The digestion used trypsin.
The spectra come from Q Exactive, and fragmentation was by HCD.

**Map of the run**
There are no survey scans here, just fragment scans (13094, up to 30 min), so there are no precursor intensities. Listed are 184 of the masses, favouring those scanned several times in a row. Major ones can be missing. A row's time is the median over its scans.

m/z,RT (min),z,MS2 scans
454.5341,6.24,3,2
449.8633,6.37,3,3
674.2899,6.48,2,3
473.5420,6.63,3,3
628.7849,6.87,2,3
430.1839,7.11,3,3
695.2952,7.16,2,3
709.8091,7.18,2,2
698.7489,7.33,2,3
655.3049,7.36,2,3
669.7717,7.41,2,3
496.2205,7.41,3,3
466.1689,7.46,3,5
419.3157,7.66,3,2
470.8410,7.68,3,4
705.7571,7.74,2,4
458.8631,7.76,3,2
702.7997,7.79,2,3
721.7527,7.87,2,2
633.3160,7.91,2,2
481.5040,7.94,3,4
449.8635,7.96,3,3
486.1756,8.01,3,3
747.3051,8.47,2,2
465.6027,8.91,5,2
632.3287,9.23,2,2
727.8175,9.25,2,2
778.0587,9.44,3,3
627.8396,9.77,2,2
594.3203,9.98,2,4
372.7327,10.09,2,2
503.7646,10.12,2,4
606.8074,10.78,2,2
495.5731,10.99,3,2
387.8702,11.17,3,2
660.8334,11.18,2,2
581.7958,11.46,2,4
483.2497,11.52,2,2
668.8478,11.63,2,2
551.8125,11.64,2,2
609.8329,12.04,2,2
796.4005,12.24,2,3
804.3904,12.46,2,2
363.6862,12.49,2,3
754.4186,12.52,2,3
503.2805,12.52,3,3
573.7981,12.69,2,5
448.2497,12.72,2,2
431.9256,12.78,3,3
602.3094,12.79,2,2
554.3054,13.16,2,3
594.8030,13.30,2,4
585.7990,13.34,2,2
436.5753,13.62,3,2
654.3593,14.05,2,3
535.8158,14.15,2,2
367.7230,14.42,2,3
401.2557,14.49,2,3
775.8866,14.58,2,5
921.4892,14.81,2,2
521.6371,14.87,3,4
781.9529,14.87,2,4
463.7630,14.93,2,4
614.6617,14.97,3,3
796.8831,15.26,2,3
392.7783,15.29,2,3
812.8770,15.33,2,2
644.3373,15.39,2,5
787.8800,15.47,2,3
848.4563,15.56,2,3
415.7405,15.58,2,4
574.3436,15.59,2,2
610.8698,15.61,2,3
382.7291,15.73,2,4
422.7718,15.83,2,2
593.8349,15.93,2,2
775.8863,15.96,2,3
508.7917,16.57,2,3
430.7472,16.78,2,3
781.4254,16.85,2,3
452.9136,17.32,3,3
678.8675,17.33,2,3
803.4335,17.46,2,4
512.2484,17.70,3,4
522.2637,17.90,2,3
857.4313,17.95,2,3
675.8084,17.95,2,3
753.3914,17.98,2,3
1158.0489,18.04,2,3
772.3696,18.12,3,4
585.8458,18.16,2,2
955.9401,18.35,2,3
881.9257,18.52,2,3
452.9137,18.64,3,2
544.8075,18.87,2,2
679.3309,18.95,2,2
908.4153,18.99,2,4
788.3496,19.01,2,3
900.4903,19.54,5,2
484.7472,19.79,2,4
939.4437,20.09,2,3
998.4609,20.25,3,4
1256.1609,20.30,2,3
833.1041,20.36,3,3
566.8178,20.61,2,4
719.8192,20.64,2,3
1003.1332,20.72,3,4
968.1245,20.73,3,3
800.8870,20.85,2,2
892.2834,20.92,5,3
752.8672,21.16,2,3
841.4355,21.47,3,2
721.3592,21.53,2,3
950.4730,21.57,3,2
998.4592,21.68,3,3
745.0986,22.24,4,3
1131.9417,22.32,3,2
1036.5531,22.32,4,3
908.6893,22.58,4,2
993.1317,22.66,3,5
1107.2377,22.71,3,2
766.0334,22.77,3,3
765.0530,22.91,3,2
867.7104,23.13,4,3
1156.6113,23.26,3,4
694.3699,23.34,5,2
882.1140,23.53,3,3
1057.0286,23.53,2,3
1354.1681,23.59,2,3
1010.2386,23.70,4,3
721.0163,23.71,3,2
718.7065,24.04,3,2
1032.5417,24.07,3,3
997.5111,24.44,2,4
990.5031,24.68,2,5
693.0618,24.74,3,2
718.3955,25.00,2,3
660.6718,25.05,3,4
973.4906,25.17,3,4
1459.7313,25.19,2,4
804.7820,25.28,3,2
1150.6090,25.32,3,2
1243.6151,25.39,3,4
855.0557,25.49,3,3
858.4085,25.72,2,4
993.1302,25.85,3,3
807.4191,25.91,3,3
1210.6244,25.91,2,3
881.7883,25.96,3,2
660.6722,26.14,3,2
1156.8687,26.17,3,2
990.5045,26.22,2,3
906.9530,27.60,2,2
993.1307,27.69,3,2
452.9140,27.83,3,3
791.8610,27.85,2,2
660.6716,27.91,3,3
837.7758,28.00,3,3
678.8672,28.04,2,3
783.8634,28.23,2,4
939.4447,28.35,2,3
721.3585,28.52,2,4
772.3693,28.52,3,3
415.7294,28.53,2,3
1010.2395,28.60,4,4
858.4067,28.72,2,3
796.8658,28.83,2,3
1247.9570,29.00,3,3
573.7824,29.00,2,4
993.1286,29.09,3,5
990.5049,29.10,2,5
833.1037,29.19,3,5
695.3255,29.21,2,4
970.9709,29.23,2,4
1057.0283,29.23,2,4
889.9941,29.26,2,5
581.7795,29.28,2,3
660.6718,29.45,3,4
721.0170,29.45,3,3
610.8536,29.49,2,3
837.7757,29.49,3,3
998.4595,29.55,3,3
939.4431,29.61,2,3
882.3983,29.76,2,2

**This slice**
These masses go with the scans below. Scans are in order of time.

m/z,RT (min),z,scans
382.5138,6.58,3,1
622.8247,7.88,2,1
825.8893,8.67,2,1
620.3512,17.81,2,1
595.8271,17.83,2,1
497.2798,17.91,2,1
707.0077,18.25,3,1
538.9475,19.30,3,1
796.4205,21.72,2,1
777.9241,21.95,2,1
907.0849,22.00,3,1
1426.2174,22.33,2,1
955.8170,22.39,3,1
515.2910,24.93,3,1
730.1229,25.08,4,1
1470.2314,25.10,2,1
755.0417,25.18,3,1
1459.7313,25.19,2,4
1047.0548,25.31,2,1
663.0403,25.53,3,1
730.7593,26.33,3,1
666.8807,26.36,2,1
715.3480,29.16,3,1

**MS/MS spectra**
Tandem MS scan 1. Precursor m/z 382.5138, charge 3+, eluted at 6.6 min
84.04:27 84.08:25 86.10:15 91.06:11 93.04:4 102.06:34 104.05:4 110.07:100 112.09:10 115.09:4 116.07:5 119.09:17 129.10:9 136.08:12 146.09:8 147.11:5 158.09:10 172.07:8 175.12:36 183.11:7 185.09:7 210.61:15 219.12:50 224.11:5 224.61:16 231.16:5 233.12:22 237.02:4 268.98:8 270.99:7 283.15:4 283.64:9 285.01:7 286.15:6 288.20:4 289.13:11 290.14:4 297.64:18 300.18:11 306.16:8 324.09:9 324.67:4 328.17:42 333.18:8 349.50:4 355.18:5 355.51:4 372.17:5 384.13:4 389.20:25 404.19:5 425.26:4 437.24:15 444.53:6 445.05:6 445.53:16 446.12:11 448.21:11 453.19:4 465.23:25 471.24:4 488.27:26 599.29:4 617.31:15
Annotation: 175.12: y1 +R; 306.16: y2 +M; 453.19: y3 +M[Oxidation]; 328.17: b3 +RGN; 465.23: b4 +H; 233.12: b4^2+; 297.64: b5^2+ +E; 158.09: y1-NH3; 389.20: y3-CH4SO; 488.27: y4-CH4SO; 617.31: y5-CH4SO; 448.21: b4-NH3; 224.11: b4-H2O^2+; 224.61: b4-NH3^2+; 300.18: a3; 437.24: a4; 84.04: imm. E-H2O; 102.06: imm. E; 104.05: imm. M; 110.07: imm. H; 112.09: imm. R-NH3
Potential peptides:
- RGNHEVM[Oxidation]MR (0.98)

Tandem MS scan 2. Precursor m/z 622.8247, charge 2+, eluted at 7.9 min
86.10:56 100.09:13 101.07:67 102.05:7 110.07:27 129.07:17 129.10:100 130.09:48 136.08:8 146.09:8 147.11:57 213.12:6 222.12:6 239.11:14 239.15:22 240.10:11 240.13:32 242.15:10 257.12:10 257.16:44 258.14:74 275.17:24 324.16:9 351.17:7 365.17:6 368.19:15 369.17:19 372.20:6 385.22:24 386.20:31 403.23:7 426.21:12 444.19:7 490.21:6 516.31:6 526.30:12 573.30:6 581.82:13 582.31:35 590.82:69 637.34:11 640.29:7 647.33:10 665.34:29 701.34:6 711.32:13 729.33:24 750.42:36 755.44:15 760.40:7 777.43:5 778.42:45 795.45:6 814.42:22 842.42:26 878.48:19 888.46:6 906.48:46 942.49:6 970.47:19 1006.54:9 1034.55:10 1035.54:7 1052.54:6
Annotation: 147.11: y1 +K; 275.17: y2 +Q; 403.23: y3 +Q; 516.31: y4 +I; 755.44: y7 +PAA; 490.21: b4; 729.33: b7 +PAA; 365.17: b7^2+; 842.42: b8 +I; 970.47: b9 +Q; 129.10: y1-H2O; 130.09: y1-NH3; 257.16: y2-H2O; 258.14: y2-NH3; 385.22: y3-H2O; 386.20: y3-NH3; 426.21: b4-CH4SO; 640.29: b6-H2O; 665.34: b7-CH4SO; 711.32: b7-H2O; 778.42: b8-CH4SO; 906.48: b9-CH4SO; 102.05: a1; 701.34: a7; 814.42: a8; 942.49: a9; 590.82: parent-CH4SO^2+; 240.13: int PAA; 86.10: imm. L/I; 101.07: imm. Q
Potential peptides:
- EGM[Oxidation]RPAAIQQK (0.99)

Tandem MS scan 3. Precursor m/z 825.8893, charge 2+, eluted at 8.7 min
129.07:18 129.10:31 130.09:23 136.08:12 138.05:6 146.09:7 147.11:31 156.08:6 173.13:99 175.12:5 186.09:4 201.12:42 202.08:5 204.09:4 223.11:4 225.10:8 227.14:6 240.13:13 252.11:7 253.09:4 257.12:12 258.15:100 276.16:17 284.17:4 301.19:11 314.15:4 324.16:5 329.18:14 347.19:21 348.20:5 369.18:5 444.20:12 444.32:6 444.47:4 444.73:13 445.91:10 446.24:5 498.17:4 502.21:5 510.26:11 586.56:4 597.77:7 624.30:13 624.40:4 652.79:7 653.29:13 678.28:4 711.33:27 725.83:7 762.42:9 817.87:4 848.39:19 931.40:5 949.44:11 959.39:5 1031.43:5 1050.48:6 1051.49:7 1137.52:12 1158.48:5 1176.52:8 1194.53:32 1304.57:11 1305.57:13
Annotation: 147.11: y1 +K; 276.16: y2 +E; 347.19: y3 +A; 510.26: y4 +Y; 624.30: y5 +N; 711.33: y6 +S; 848.39: y7 +H; 949.44: y8 +T; 1050.48: y9 +T; 1137.52: y10 +S; 1194.53: y11 +G; 597.77: y11^2+; 725.83: y14^2+ +GAQ; 201.12: b2 +SL; 258.15: b3 +G; 329.18: b4 +A; 1304.57: b13; 652.79: b13^2+; 129.10: y1-H2O; 130.09: y1-NH3; 1176.52: y11-H2O; 1305.57: y12-NH3; 653.29: y12-NH3^2+; 240.13: b3-H2O; 173.13: a2; 301.19: a4; 129.07: int GA; 186.09: int QG; 202.08: int SN; 225.10: int HS; 257.12: int GAQ; 314.15: int GAQG; 502.21: int HSNY; 136.08: imm. Y; 1051.49: y9 isotope
Potential peptides:
- SLGAQGSTTHSNYAEK (0.99)

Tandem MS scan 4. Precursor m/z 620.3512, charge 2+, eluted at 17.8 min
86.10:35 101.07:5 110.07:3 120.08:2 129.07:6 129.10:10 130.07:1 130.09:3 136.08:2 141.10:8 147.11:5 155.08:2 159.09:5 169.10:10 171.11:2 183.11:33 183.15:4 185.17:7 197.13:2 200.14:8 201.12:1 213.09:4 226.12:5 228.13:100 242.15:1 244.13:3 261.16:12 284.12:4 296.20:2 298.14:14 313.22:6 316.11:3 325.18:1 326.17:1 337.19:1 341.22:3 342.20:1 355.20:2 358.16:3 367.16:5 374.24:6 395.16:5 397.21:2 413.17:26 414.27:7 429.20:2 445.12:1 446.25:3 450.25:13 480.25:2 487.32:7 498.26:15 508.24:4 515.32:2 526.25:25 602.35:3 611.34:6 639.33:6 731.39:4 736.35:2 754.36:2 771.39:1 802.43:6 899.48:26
Annotation: 147.11: y1 +K; 261.16: y2 +N; 374.24: y3 +I; 487.32: y4 +L; 602.35: y5 +D; 731.39: y6 +E; 802.43: y7 +A; 899.48: y8 +P; 450.25: y8^2+; 129.07: b2 +GA; 228.13: b3 +V; 341.22: b4 +I; 129.10: y1-H2O; 130.09: y1-NH3; 244.13: y2-NH3; 101.07: a2; 200.14: a3; 313.22: a4; 611.34: parent-H2O^2+; 141.10: int PA-CO; 169.10: int PA; 171.11: int AV; 298.14: int PAE; 316.11: int AED; 342.20: int DLI; 358.16: int EDL; 413.17: int PAED; 429.20: int AEDL; 526.25: int PAEDL; 639.33: int PAEDLI; 86.10: imm. L/I
Potential peptides:
- GAVIPAEDLINK (0.99)

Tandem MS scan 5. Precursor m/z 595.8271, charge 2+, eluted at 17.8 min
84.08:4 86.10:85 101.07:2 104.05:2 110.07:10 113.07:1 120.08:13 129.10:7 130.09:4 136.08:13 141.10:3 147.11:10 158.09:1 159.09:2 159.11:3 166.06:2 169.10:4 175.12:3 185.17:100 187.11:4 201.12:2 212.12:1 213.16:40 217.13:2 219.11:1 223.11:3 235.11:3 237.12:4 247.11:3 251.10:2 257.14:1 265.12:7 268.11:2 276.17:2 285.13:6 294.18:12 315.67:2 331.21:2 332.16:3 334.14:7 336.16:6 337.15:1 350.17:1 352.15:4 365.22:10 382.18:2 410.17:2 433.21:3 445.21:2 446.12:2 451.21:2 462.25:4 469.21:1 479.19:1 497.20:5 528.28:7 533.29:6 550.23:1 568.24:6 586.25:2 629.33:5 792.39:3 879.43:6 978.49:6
Annotation: 147.11: y1 +K; 294.18: y2 +F; 365.22: y3 +A; 528.28: y4 +Y; 629.33: y5 +T; 792.39: y6 +Y; 879.43: y7 +S; 978.49: y8 +V; 213.16: b2 +VI; 129.10: y1-H2O; 130.09: y1-NH3; 276.17: y2-H2O; 185.17: a2; 159.11: int VS-CO; 169.10: int VS-H2O; 187.11: int VS; 219.11: int AF; 223.11: int SY-CO; 235.11: int YA; 237.12: int YT-CO; 247.11: int YT-H2O; 251.10: int SY; 265.12: int YT; 332.16: int VSY-H2O; 334.14: int SYT-H2O; 336.16: int TYA; 350.17: int VSY; 352.15: int SYT; 382.18: int YAF; 84.08: imm. K-NH3; 86.10: imm. L/I; 120.08: imm. F; 136.08: imm. Y
Potential peptides:
- VIVSYTYAFK (0.99)

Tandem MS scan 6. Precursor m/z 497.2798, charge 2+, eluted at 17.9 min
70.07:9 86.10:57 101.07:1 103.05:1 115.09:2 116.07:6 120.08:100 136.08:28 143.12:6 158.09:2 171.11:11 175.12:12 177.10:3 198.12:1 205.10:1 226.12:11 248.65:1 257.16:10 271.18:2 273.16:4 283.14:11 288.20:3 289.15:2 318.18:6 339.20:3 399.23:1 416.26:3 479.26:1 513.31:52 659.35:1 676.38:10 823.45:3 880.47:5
Annotation: 175.12: y1 +R; 288.20: y2 +I; 416.26: y3 +Q; 513.31: y4 +P; 257.16: y4^2+; 676.38: y5 +Y; 823.45: y6 +F; 880.47: y7 +G; 171.11: b2 +LG; 318.18: b3 +F; 158.09: y1-NH3; 271.18: y2-NH3; 399.23: y3-NH3; 248.65: y4-NH3^2+; 659.35: y5-NH3; 143.12: a2; 177.10: int GF-CO; 198.12: int PQ-CO; 205.10: int GF; 226.12: int PQ; 339.20: int PQI; 70.07: imm. P; 86.10: imm. L/I; 101.07: imm. Q; 120.08: imm. F; 136.08: imm. Y
Potential peptides:
- LGFYPQIR (0.99)

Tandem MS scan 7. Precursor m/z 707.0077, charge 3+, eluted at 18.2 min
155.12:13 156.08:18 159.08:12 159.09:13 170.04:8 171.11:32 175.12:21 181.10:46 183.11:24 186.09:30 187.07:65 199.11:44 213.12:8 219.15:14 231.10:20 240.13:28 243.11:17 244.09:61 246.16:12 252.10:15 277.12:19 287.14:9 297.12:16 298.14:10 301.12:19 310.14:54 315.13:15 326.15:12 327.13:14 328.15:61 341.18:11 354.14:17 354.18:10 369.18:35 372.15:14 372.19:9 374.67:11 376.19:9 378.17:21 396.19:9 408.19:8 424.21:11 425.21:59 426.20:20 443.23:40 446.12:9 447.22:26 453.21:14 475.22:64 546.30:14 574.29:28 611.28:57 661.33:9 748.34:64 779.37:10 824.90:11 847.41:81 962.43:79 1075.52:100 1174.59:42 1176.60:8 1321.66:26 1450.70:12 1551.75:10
Annotation: 175.12: y1 +R; 425.21: y3 +SY; 611.28: y5 +GE; 748.34: y6 +H; 374.67: y6^2+; 847.41: y7 +V; 424.21: y7^2+; 962.43: y8 +D; 1075.52: y9 +I; 1174.59: y10 +V; 1321.66: y11 +F; 661.33: y11^2+; 1450.70: y12 +E; 1551.75: y13 +T; 824.90: y14^2+ +P; 186.09: b3 +AGG; 315.13: b4 +E; 372.15: b5 +G; 408.19: y3-NH3; 297.12: b4-H2O; 354.14: b5-H2O; 453.21: b6-H2O; 287.14: a4; 159.08: int GE-CO; 171.11: int PT-CO; 181.10: int PT-H2O; 187.07: int GE; 199.11: int PT; 231.10: int TE; 244.09: int GGE; 277.12: int EF; 301.12: int GGEG; 310.14: int PTE-H2O; 328.15: int PTE; 376.19: int EFV; 378.17: int TEF; 475.22: int PTEF; 574.29: int PTEFV
Potential peptides:
- AGGEGVPTEFVIDVHGESYR (0.99)

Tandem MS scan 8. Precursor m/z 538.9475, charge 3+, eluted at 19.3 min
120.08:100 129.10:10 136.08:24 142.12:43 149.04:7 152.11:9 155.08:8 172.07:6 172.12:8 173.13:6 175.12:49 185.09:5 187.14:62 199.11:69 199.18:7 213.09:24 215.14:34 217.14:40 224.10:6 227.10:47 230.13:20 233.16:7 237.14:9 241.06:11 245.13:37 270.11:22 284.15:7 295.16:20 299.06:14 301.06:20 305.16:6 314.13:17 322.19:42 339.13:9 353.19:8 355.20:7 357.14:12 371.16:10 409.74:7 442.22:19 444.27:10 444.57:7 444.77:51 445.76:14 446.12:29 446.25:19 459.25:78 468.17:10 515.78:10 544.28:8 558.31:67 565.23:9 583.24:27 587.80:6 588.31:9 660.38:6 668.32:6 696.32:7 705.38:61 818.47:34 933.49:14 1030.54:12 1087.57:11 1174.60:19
Annotation: 175.12: y1 +R; 322.19: y2 +F; 459.25: y3 +H; 230.13: y3^2+; 558.31: y4 +V; 705.38: y5 +F; 353.19: y5^2+; 818.47: y6 +L; 409.74: y6^2+; 933.49: y7 +D; 1030.54: y8 +P; 515.78: y8^2+; 1087.57: y9 +G; 544.28: y9^2+; 1174.60: y10 +S; 587.80: y10^2+; 215.14: b2 +IT; 305.16: y2-NH3; 442.22: y3-NH3; 187.14: a2; 155.08: int GP; 185.09: int PD-CO; 199.11: int TP; 213.09: int PD; 227.10: int PE; 237.14: int VH; 270.11: int GPD; 314.13: int PES; 357.14: int SGPD; 371.16: int PESG; 583.24: int PESGPD; 120.08: imm. F
Potential peptides:
- ITPESGPDLFVHFR (0.99)

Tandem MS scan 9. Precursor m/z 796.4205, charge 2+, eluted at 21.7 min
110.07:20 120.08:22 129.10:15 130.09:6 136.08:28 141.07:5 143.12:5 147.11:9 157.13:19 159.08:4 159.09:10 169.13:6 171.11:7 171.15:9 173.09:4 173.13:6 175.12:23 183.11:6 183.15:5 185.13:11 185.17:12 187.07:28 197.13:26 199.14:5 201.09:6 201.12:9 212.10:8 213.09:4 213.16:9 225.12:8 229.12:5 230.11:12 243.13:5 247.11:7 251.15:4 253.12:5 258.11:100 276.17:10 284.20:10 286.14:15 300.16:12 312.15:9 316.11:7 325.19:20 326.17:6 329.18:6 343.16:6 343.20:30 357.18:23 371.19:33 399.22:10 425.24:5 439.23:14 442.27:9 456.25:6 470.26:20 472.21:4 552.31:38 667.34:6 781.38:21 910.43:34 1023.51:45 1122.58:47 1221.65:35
Annotation: 175.12: y1 +R; 276.17: y2 +T; 439.23: y3 +Y; 552.31: y4 +L; 667.34: y5 +D; 781.38: y6 +N; 910.43: y7 +E; 1023.51: y8 +L; 1122.58: y9 +V; 1221.65: y10 +V; 187.07: b2 +AD; 258.11: b3 +A; 371.19: b4 +I; 470.26: b5 +V; 159.08: a2; 230.11: a3; 343.20: a4; 442.27: a5; 157.13: int AI-CO; 171.15: int VV-CO; 185.13: int AI; 185.17: int IV-CO; 199.14: int VV; 201.12: int DL-CO; 213.16: int IV; 225.12: int LE-H2O; 229.12: int DL; 243.13: int LE; 284.20: int AIV; 300.16: int DAI; 343.16: int NDL; 357.18: int LEN; 399.22: int DAIV; 456.25: int VLEN; 472.21: int LEND; 136.08: imm. Y
Potential peptides:
- ADAIVVLENDLYTR (0.99)

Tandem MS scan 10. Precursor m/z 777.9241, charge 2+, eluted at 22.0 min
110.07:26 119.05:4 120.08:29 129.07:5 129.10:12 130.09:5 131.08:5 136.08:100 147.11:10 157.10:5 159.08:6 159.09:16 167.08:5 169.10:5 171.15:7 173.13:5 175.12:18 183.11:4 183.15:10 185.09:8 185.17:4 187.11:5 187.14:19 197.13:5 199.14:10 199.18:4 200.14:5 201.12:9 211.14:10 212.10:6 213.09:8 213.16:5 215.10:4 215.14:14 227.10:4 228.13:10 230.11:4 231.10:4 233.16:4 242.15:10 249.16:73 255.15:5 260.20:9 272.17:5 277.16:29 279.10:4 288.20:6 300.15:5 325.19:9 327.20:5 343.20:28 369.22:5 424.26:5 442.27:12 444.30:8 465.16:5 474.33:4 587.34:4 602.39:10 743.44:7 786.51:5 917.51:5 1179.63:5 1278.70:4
Annotation: 147.11: y1 +K; 260.20: y2 +I; 474.33: y4 +TI; 602.39: y6 +GA; 786.51: y8 +AI; 1179.63: y11 +DYD; 1278.70: y12 +V; 277.16: b2 +YL; 129.10: y1-H2O; 130.09: y1-NH3; 442.27: y9-H2O^2+; 249.16: a2; 212.10: int GAT-H2O; 230.11: int GAT; 242.15: int AIG; 300.15: int DAI; 343.20: int IGAT; 465.16: int DYDA; 136.08: imm. Y
Potential peptides:
- YLVDYDAIGATIIK (0.99)

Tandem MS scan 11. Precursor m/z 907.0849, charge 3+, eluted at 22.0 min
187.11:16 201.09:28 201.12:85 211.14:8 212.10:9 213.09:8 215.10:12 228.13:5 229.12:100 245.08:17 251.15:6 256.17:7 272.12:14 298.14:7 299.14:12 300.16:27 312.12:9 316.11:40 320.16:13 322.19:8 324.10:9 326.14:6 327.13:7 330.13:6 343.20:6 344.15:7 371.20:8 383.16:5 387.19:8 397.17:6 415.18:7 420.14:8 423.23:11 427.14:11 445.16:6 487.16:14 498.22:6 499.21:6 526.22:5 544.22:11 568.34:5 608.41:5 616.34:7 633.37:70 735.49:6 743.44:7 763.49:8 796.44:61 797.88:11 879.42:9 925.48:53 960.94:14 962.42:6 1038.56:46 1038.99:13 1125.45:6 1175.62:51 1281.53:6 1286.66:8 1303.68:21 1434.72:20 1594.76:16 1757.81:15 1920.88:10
Annotation: 1594.76: y14; 797.88: y14^2+; 1757.81: y15 +Y; 879.42: y15^2+; 1920.88: y16 +Y; 960.94: y16^2+; 962.42: b8; 1125.45: b9 +Y
Potential peptides:
- YSAGC[Carbamidomethyl]IFYYPSFHSTHNPSRAEK (0.25)
- anything else (0.75)

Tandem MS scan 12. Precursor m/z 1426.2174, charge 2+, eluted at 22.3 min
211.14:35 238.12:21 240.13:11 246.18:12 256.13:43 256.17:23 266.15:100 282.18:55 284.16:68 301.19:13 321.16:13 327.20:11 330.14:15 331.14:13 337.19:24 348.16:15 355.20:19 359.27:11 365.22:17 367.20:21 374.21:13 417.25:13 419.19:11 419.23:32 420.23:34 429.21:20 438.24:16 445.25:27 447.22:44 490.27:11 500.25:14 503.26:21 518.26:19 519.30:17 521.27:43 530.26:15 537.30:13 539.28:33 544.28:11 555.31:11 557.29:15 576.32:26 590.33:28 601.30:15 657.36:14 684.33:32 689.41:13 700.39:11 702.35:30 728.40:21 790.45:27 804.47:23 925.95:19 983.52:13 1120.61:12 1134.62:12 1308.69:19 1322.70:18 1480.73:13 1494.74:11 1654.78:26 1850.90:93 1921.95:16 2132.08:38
Annotation: 246.18: y2 +VK; 359.27: y3 +L; 519.30: y4 +C[Carbamidomethyl]; 576.32: y5 +G; 689.41: y6 +L; 790.45: y7 +T; 1120.61: y11; 1322.70: y13 +TT; 1494.74: y15 +GD; 1654.78: y16 +C[Carbamidomethyl]; 1850.90: y18 +PV; 925.95: y18^2+; 1921.95: y19 +A; 2132.08: y21 +PL; 557.29: b6; 256.13: b3-H2O; 539.28: b6-H2O; 702.35: b7-H2O; 983.52: b10-H2O; 266.15: int PSV-H2O; 282.18: int PLA; 284.16: int PSV; 331.14: int LGC[Carbamidomethyl]; 355.20: int APSV; 374.21: int YPL; 445.25: int YPLA; 447.22: int PSVY; 544.28: int PSVYP; 657.36: int PSVYPL
Potential peptides:
- TTAPSVYPLAPVC[Carbamidomethyl]GDTTGSSVTLGC[Carbamidomethyl]LVK (0.99)

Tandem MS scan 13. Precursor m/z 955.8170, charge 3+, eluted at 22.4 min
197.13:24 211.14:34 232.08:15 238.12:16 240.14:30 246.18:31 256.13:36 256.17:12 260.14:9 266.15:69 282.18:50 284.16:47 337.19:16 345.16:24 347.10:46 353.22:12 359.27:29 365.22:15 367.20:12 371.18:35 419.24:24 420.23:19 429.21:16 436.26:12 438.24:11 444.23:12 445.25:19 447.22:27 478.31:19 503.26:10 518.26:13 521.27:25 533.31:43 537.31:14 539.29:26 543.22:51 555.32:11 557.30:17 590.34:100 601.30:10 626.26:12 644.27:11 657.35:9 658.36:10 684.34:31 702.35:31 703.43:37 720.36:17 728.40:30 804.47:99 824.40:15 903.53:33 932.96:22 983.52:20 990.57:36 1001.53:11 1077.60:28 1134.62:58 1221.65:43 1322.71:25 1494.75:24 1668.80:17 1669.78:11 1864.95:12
Against scan 12, the neutral mass is about 14.01 Da heavier. Shared peaks include scan 12's b6, y2 and y3. Moved by the same mass: that scan's y4 to 533.31, y5 to 590.34, y7 to 804.47, y11 to 1134.62, y16 to 1668.80.
Annotation: 246.18: y2 +VK; 359.27: y3 +L; 533.31: y4 +C[Propionamide]; 590.34: y5 +G; 804.47: y7 +TL; 903.53: y8 +V; 990.57: y9 +S; 1077.60: y10 +S; 1134.62: y11 +G; 1668.80: y16; 932.96: y18^2+ +PV; 557.30: b6; 720.36: b7 +Y; 1001.53: b10 +PLA; 256.13: b3-H2O; 539.29: b6-H2O; 702.35: b7-H2O; 983.52: b10-H2O; 197.13: int PV; 211.14: int PL; 232.08: int GC[Propionamide]; 266.15: int PSV-H2O; 282.18: int PLA; 284.16: int PSV; 345.16: int LGC[Propionamide]; 444.23: int GC[Propionamide]LV; 445.25: int YPLA; 447.22: int PSVY; 478.31: int PLAPV
Potential peptides:
- TTAPSVYPLAPVC[Carbamidomethyl]GDTTGSSVTLGC[Propionamide]LVK (0.90)

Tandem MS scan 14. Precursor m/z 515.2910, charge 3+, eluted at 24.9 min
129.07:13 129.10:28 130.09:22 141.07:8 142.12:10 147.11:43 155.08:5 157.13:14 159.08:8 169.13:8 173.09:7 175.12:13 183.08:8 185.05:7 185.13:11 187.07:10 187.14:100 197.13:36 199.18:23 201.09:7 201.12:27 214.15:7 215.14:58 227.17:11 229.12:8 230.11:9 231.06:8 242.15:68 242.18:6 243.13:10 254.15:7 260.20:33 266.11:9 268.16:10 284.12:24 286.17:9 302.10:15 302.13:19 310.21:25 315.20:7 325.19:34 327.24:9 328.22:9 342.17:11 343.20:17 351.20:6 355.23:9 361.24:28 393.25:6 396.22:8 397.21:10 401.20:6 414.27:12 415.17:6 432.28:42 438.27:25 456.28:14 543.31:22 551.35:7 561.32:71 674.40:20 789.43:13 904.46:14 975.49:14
Annotation: 147.11: y1 +K; 260.20: y2 +L; 361.24: y3 +T; 432.28: y4 +A; 561.32: y5 +E; 674.40: y6 +I; 789.43: y7 +D; 904.46: y8 +D; 975.49: y9 +A; 129.07: b2 +GA; 242.15: b3 +I; 355.23: b4 +I; 456.28: b5 +T; 129.10: y1-H2O; 130.09: y1-NH3; 242.18: y2-H2O; 414.27: y4-H2O; 543.31: y5-H2O; 438.27: b5-H2O; 551.35: b6-H2O; 214.15: a3; 327.24: a4; 155.08: int AT-H2O; 157.13: int AI-CO; 159.08: int AD-CO; 173.09: int AT; 183.08: int EA-H2O; 185.13: int AI; 187.07: int AD; 187.14: int IT-CO; 197.13: int IT-H2O; 199.18: int II-CO; 201.09: int EA; 201.12: int DI-CO; 215.14: int IT; 227.17: int II; 229.12: int DI; 231.06: int DD; 243.13: int IE; 268.16: int TLA-H2O; 284.12: int EAT-H2O; 286.17: int TLA; 302.10: int ADD; 302.13: int EAT; 310.21: int IIT-H2O; 328.22: int IIT; 401.20: int TLAD
Potential peptides:
- GAIITLADDIEATLK (0.99)

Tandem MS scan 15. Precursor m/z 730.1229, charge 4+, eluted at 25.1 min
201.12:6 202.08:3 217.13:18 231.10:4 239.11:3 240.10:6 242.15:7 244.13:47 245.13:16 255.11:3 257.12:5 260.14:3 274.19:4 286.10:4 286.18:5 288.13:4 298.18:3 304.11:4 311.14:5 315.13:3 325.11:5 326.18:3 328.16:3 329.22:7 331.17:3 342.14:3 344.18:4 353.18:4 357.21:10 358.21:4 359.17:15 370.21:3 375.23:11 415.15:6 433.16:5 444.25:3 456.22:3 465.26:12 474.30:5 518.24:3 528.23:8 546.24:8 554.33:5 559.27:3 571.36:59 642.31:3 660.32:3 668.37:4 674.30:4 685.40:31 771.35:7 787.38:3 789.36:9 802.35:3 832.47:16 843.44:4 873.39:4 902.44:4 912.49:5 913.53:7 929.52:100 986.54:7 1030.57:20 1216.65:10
Annotation: 274.19: y2 +VR; 375.23: y3 +T; 474.30: y4 +V; 571.36: y5 +P; 286.18: y5^2+; 685.40: y6 +N; 832.47: y7 +F; 929.52: y8 +P; 465.26: y8^2+; 1030.57: y9 +T; 1216.65: y10 +W; 244.13: b3 +SGV; 357.21: b4 +I; 444.25: b5 +S; 559.27: b6 +D; 660.32: b7 +T; 789.36: b8 +E; 902.44: b9 +L; 358.21: y3-NH3; 554.33: y5-NH3; 668.37: y6-NH3; 912.49: y8-NH3; 642.31: b7-H2O; 771.35: b8-H2O; 329.22: a4; 201.12: int IS; 202.08: int SN; 217.13: int PF-CO; 231.10: int TE; 242.15: int LQ; 245.13: int PF; 257.12: int QQ; 260.14: int TW-CO; 286.10: int SDT-H2O; 288.13: int TW; 298.18: int PVT; 304.11: int SDT; 328.16: int QQA; 344.18: int TEL; 359.17: int PFN; 370.21: int LQQ; 433.16: int SDTE
Potential peptides:
- SGVISDTELQQALSNGTWTPFNPVTVR (0.99)

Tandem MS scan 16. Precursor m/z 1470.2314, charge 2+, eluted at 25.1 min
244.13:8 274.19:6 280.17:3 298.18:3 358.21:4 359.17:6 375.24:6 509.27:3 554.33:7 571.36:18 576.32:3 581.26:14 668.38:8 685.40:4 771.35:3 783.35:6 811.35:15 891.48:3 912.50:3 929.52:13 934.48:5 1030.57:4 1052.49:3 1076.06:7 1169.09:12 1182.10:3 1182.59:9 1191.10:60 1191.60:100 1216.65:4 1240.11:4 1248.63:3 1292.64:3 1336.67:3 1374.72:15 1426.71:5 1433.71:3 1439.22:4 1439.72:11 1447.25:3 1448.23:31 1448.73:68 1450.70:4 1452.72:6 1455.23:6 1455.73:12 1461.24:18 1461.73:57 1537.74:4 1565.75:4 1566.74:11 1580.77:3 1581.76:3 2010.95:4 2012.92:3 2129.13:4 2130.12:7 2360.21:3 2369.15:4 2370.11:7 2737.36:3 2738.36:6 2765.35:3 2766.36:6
Relative to scan 15, this peptide measures about 21.99 Da heavier. Recurring here: scan 15's b3, y2, y3, y5, y6, y8, y9 and y10. Shifted by that mass: scan 15's b6 to 581.26, b8 to 811.35.
Annotation: 274.19: y2 +VR; 375.24: y3 +T; 571.36: y5 +PV; 685.40: y6 +N; 929.52: y8 +PF; 1030.57: y9 +T; 1216.65: y10 +W; 1374.72: y12 +GT; 2129.13: y19; 1426.71: y26^2+; 244.13: b3 +SGV; 581.26: b6 +ISD[Cation:Na]; 811.35: b8 +TE; 1052.49: b10 +LQ; 1565.75: b15; 2010.95: b19; 2765.35: b26; 358.21: y3-NH3; 554.33: y5-NH3; 668.38: y6-NH3; 912.50: y8-NH3; 1240.11: y22-NH3^2+; 783.35: a8; 1537.74: a15; 2737.36: a26; 1461.24: parent-H2O^2+; 1461.73: parent-NH3^2+; 280.17: int PVT-H2O; 298.18: int PVT; 359.17: int PFN; 2130.12: y19 isotope; 2738.36: a26 isotope; 2766.36: b26 isotope
Potential peptides:
- SGVISDTELQQALSNGTWTPFNPVTVR + a sodium ion in place of a proton (+21.982 Da) (site open) (0.90)

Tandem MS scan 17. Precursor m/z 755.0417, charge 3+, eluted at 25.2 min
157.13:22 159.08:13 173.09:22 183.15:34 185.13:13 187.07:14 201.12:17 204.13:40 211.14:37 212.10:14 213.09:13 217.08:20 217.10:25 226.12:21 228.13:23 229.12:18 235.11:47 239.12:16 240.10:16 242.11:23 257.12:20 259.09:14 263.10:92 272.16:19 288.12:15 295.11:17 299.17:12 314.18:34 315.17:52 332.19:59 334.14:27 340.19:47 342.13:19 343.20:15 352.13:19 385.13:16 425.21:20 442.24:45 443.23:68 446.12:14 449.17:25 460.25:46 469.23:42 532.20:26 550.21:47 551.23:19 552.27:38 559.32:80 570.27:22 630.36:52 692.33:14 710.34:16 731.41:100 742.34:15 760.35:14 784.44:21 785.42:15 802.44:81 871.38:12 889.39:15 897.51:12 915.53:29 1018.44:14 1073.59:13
Annotation: 204.13: y2 +GK; 332.19: y3 +Q; 460.25: y4 +Q; 559.32: y5 +V; 630.36: y6 +A; 731.41: y7 +T; 802.44: y8 +A; 915.53: y9 +L; 1073.59: y11 +SA; 263.10: b2 +FD; 334.14: b3 +A; 449.17: b4 +D; 550.21: b5 +T; 760.35: b7 +PL; 889.39: b8 +E; 1018.44: b9 +E; 314.18: y3-H2O; 315.17: y3-NH3; 442.24: y4-H2O; 443.23: y4-NH3; 784.44: y8-H2O; 785.42: y8-NH3; 897.51: y9-H2O; 532.20: b5-H2O; 742.34: b7-H2O; 871.38: b8-H2O; 235.11: a2; 157.13: int AL-CO; 159.08: int AS; 173.09: int TA; 183.15: int PL-CO; 185.13: int AL; 187.07: int DA; 211.14: int PL; 228.13: int VQ; 257.12: int QQ; 259.09: int EE; 272.16: int SAL; 288.12: int ADT; 299.17: int AVQ; 340.19: int PLE; 343.20: int ASAL; 469.23: int PLEE; 570.27: int PLEET
Potential peptides:
- FDADTPLEETASALATAVQQGK (0.99)

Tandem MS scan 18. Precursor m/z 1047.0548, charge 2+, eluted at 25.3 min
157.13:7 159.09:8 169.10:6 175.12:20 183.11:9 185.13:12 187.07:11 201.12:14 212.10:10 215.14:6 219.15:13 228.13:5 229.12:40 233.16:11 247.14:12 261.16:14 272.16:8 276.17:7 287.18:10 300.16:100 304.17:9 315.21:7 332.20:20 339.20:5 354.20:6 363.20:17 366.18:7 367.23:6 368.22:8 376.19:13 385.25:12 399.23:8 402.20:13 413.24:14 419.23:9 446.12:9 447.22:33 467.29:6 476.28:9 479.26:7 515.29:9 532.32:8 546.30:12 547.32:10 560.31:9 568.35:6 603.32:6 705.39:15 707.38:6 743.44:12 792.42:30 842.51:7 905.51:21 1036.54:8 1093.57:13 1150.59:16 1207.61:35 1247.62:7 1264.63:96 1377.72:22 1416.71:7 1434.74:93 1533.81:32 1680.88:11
Annotation: 175.12: y1 +R; 276.17: y2 +T; 363.20: y3 +S; 476.28: y4 +L; 547.32: y5 +A; 705.39: y7 +GT; 792.42: y8 +S; 905.51: y9 +L; 1036.54: y10 +M; 1093.57: y11 +G; 1150.59: y12 +G; 1207.61: y13 +G; 1264.63: y14 +G; 1377.72: y15 +L; 1434.74: y16 +G; 1533.81: y17 +V; 1680.88: y18 +F; 229.12: b2 +LD; 300.16: b3 +A; 413.24: b4 +L; 560.31: b5 +F; 1247.62: y14-NH3; 201.12: a2; 272.16: a3; 385.25: a4; 157.13: int AL-CO; 185.13: int AL; 187.07: int DA; 219.15: int FV-CO; 228.13: int GLG; 233.16: int LF-CO; 247.14: int FV; 261.16: int LF; 304.17: int FVG; 332.20: int ALF; 447.22: int DALF
Potential peptides:
- LDALFVGLGGGGMLSGTALSTR (0.99)

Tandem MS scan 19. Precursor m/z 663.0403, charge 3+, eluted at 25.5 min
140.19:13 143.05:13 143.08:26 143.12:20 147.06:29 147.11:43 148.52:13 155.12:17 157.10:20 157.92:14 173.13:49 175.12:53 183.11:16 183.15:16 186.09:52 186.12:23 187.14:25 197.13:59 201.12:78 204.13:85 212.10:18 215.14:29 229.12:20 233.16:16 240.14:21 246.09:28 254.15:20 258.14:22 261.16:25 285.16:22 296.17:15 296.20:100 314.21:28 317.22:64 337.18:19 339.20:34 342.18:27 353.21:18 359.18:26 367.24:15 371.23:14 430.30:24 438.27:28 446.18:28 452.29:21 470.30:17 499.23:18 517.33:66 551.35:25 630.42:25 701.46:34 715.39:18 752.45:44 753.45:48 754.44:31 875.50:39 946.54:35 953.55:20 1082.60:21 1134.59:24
Annotation: none
Potential peptides: unknown

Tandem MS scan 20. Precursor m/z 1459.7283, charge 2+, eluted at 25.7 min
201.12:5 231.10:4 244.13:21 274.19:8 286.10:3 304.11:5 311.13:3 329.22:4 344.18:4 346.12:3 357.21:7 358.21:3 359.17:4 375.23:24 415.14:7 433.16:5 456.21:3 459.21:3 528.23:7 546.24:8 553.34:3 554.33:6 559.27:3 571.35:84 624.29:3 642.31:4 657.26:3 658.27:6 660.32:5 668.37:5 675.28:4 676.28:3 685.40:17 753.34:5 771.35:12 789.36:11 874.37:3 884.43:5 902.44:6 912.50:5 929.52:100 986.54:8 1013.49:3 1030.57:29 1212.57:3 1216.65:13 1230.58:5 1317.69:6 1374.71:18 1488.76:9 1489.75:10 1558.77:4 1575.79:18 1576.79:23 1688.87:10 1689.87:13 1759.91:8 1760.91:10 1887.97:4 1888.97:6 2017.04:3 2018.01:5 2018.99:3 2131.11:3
Against scan 15, this peptide measures about 0.98 Da heavier. Shared peaks include that scan's b9, y2, y3, y5, y6, y8, y9 and y10.
Annotation: 274.19: y2 +VR; 375.23: y3 +T; 571.35: y5 +PV; 685.40: y6 +N; 929.52: y8 +PF; 1030.57: y9 +T; 1216.65: y10 +W; 1317.69: y11 +T; 1374.71: y12 +G; 1488.76: y13 +N; 1575.79: y14 +S; 1688.87: y15 +L; 1759.91: y16 +A; 1887.97: y17 +Q; 244.13: b3 +SGV; 357.21: b4 +I; 559.27: b6 +SD; 660.32: b7 +T; 789.36: b8 +E; 902.44: b9 +L; 1230.58: b12 +Q[Deamidated]QA; 358.21: y3-NH3; 553.34: y5-H2O; 554.33: y5-NH3; 668.37: y6-NH3; 912.50: y8-NH3; 1558.77: y14-NH3; 642.31: b7-H2O; 771.35: b8-H2O; 884.43: b9-H2O; 1212.57: b12-H2O; 329.22: a4; 201.12: int IS; 231.10: int TE; 286.10: int SDT-H2O; 304.11: int SDT; 344.18: int TEL; 346.12: int DTE; 359.17: int PFN; 433.16: int SDTE; 459.21: int DTEL; 1489.75: y13 isotope; 1576.79: y14 isotope; 1689.87: y15 isotope; 1760.91: y16 isotope; 1888.97: y17 isotope
Potential peptides:
- SGVISDTELQ[Deamidated]QALSNGTWTPFNPVTVR (0.70)
- SGVISDTELQQ[Deamidated]ALSNGTWTPFNPVTVR (0.25)

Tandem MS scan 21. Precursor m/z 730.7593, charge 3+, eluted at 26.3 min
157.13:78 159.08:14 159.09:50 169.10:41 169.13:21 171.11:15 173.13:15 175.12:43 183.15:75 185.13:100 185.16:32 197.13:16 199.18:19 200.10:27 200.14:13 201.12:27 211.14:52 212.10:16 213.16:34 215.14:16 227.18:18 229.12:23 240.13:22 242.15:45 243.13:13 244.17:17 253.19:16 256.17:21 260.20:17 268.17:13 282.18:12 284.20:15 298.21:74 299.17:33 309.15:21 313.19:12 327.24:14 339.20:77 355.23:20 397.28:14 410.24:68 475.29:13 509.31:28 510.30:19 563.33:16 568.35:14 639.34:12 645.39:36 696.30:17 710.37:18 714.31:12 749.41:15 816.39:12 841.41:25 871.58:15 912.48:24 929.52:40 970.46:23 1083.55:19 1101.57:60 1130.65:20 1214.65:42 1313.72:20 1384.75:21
Annotation: 260.20: y2 +LK; 475.29: y4 +NT; 645.39: y6 +GL; 929.52: y8 +FH; 1101.57: y10 +GD; 1214.65: y11 +I; 1313.72: y12 +V; 1384.75: y13 +A; 185.13: b2 +AL; 298.21: b3 +I; 397.28: b4 +V; 1083.55: y10-H2O; 157.13: a2; 268.17: int VAP; 282.18: int API; 284.20: int IVA; 299.17: int QAV; 313.19: int IQA; 339.20: int PIQ; 410.24: int APIQ; 509.31: int PIQAV
Potential peptides:
- ALIVAPIQAVIGDFHGLNTLK (0.99)

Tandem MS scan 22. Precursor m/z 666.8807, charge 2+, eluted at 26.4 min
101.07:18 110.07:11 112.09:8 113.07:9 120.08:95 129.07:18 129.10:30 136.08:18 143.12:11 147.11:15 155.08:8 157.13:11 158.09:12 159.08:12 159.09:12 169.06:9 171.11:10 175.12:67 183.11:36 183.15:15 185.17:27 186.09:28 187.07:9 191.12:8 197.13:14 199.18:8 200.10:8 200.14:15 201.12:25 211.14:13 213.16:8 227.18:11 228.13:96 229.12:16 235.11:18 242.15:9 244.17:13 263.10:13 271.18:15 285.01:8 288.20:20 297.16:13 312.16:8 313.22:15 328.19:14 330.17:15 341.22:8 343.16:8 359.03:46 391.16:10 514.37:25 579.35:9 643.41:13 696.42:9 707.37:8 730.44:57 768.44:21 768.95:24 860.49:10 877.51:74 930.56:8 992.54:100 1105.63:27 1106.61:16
Annotation: 175.12: y1 +R; 288.20: y2 +L; 514.37: y4 +LL; 643.41: y5 +E; 730.44: y6 +S; 877.51: y7 +F; 992.54: y8 +D; 1105.63: y9 +I; 129.07: b2 +AG; 228.13: b3 +V; 341.22: b4 +I; 158.09: y1-NH3; 271.18: y2-NH3; 860.49: y7-NH3; 101.07: a2; 200.14: a3; 313.22: a4; 185.17: int VI-CO; 199.18: int LL-CO; 201.12: int ID-CO; 213.16: int VI; 227.18: int LL; 229.12: int ID; 235.11: int FS; 263.10: int DF; 312.16: int SEL-H2O; 328.19: int VID; 330.17: int SEL; 112.09: imm. R-NH3; 120.08: imm. F
Potential peptides:
- AGVIDFSELLLR (0.99)

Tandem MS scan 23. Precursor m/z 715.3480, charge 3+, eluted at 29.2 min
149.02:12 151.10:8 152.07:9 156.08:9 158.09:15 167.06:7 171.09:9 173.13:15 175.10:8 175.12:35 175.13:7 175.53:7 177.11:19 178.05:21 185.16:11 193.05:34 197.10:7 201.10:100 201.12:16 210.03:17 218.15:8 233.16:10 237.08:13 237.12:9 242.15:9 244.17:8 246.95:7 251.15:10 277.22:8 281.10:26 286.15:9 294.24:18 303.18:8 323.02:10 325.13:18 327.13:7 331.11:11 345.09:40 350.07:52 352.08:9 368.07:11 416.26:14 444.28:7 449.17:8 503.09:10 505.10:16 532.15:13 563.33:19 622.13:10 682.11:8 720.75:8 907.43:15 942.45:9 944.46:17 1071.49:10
Annotation: none
Potential peptides: no reliable match

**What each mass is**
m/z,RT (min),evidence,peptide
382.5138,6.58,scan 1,RGNHEVM[Oxidation]MR
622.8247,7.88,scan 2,EGM[Oxidation]RPAAIQQK
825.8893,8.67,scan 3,SLGAQGSTTHSNYAEK
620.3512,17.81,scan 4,GAVIPAEDLINK
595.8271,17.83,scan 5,VIVSYTYAFK
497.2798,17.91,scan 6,LGFYPQIR
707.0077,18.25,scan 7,AGGEGVPTEFVIDVHGESYR
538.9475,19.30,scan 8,ITPESGPDLFVHFR
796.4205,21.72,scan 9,ADAIVVLENDLYTR
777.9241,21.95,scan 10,YLVDYDAIGATIIK
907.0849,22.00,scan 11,YSAGC[Carbamidomethyl]IFYYPSFHSTHNPSRAEK (only a guess)
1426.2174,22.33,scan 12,TTAPSVYPLAPVC[Carbamidomethyl]GDTTGSSVTLGC[Carbamidomethyl]LVK
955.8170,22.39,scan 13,TTAPSVYPLAPVC[Carbamidomethyl]GDTTGSSVTLGC[Propionamide]LVK
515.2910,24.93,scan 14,GAIITLADDIEATLK
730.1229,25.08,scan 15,SGVISDTELQQALSNGTWTPFNPVTVR
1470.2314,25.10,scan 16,"SGVISDTELQQALSNGTWTPFNPVTVR plus a sodium ion in place of a proton (+21.982 Da), site not determined"
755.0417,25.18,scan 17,FDADTPLEETASALATAVQQGK
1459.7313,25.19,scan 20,SGVISDTELQ[Deamidated]QALSNGTWTPFNPVTVR (site uncertain)
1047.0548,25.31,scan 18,LDALFVGLGGGGMLSGTALSTR
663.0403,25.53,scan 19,unassigned
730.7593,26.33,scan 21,ALIVAPIQAVIGDFHGLNTLK
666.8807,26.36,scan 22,AGVIDFSELLLR
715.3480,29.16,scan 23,unassigned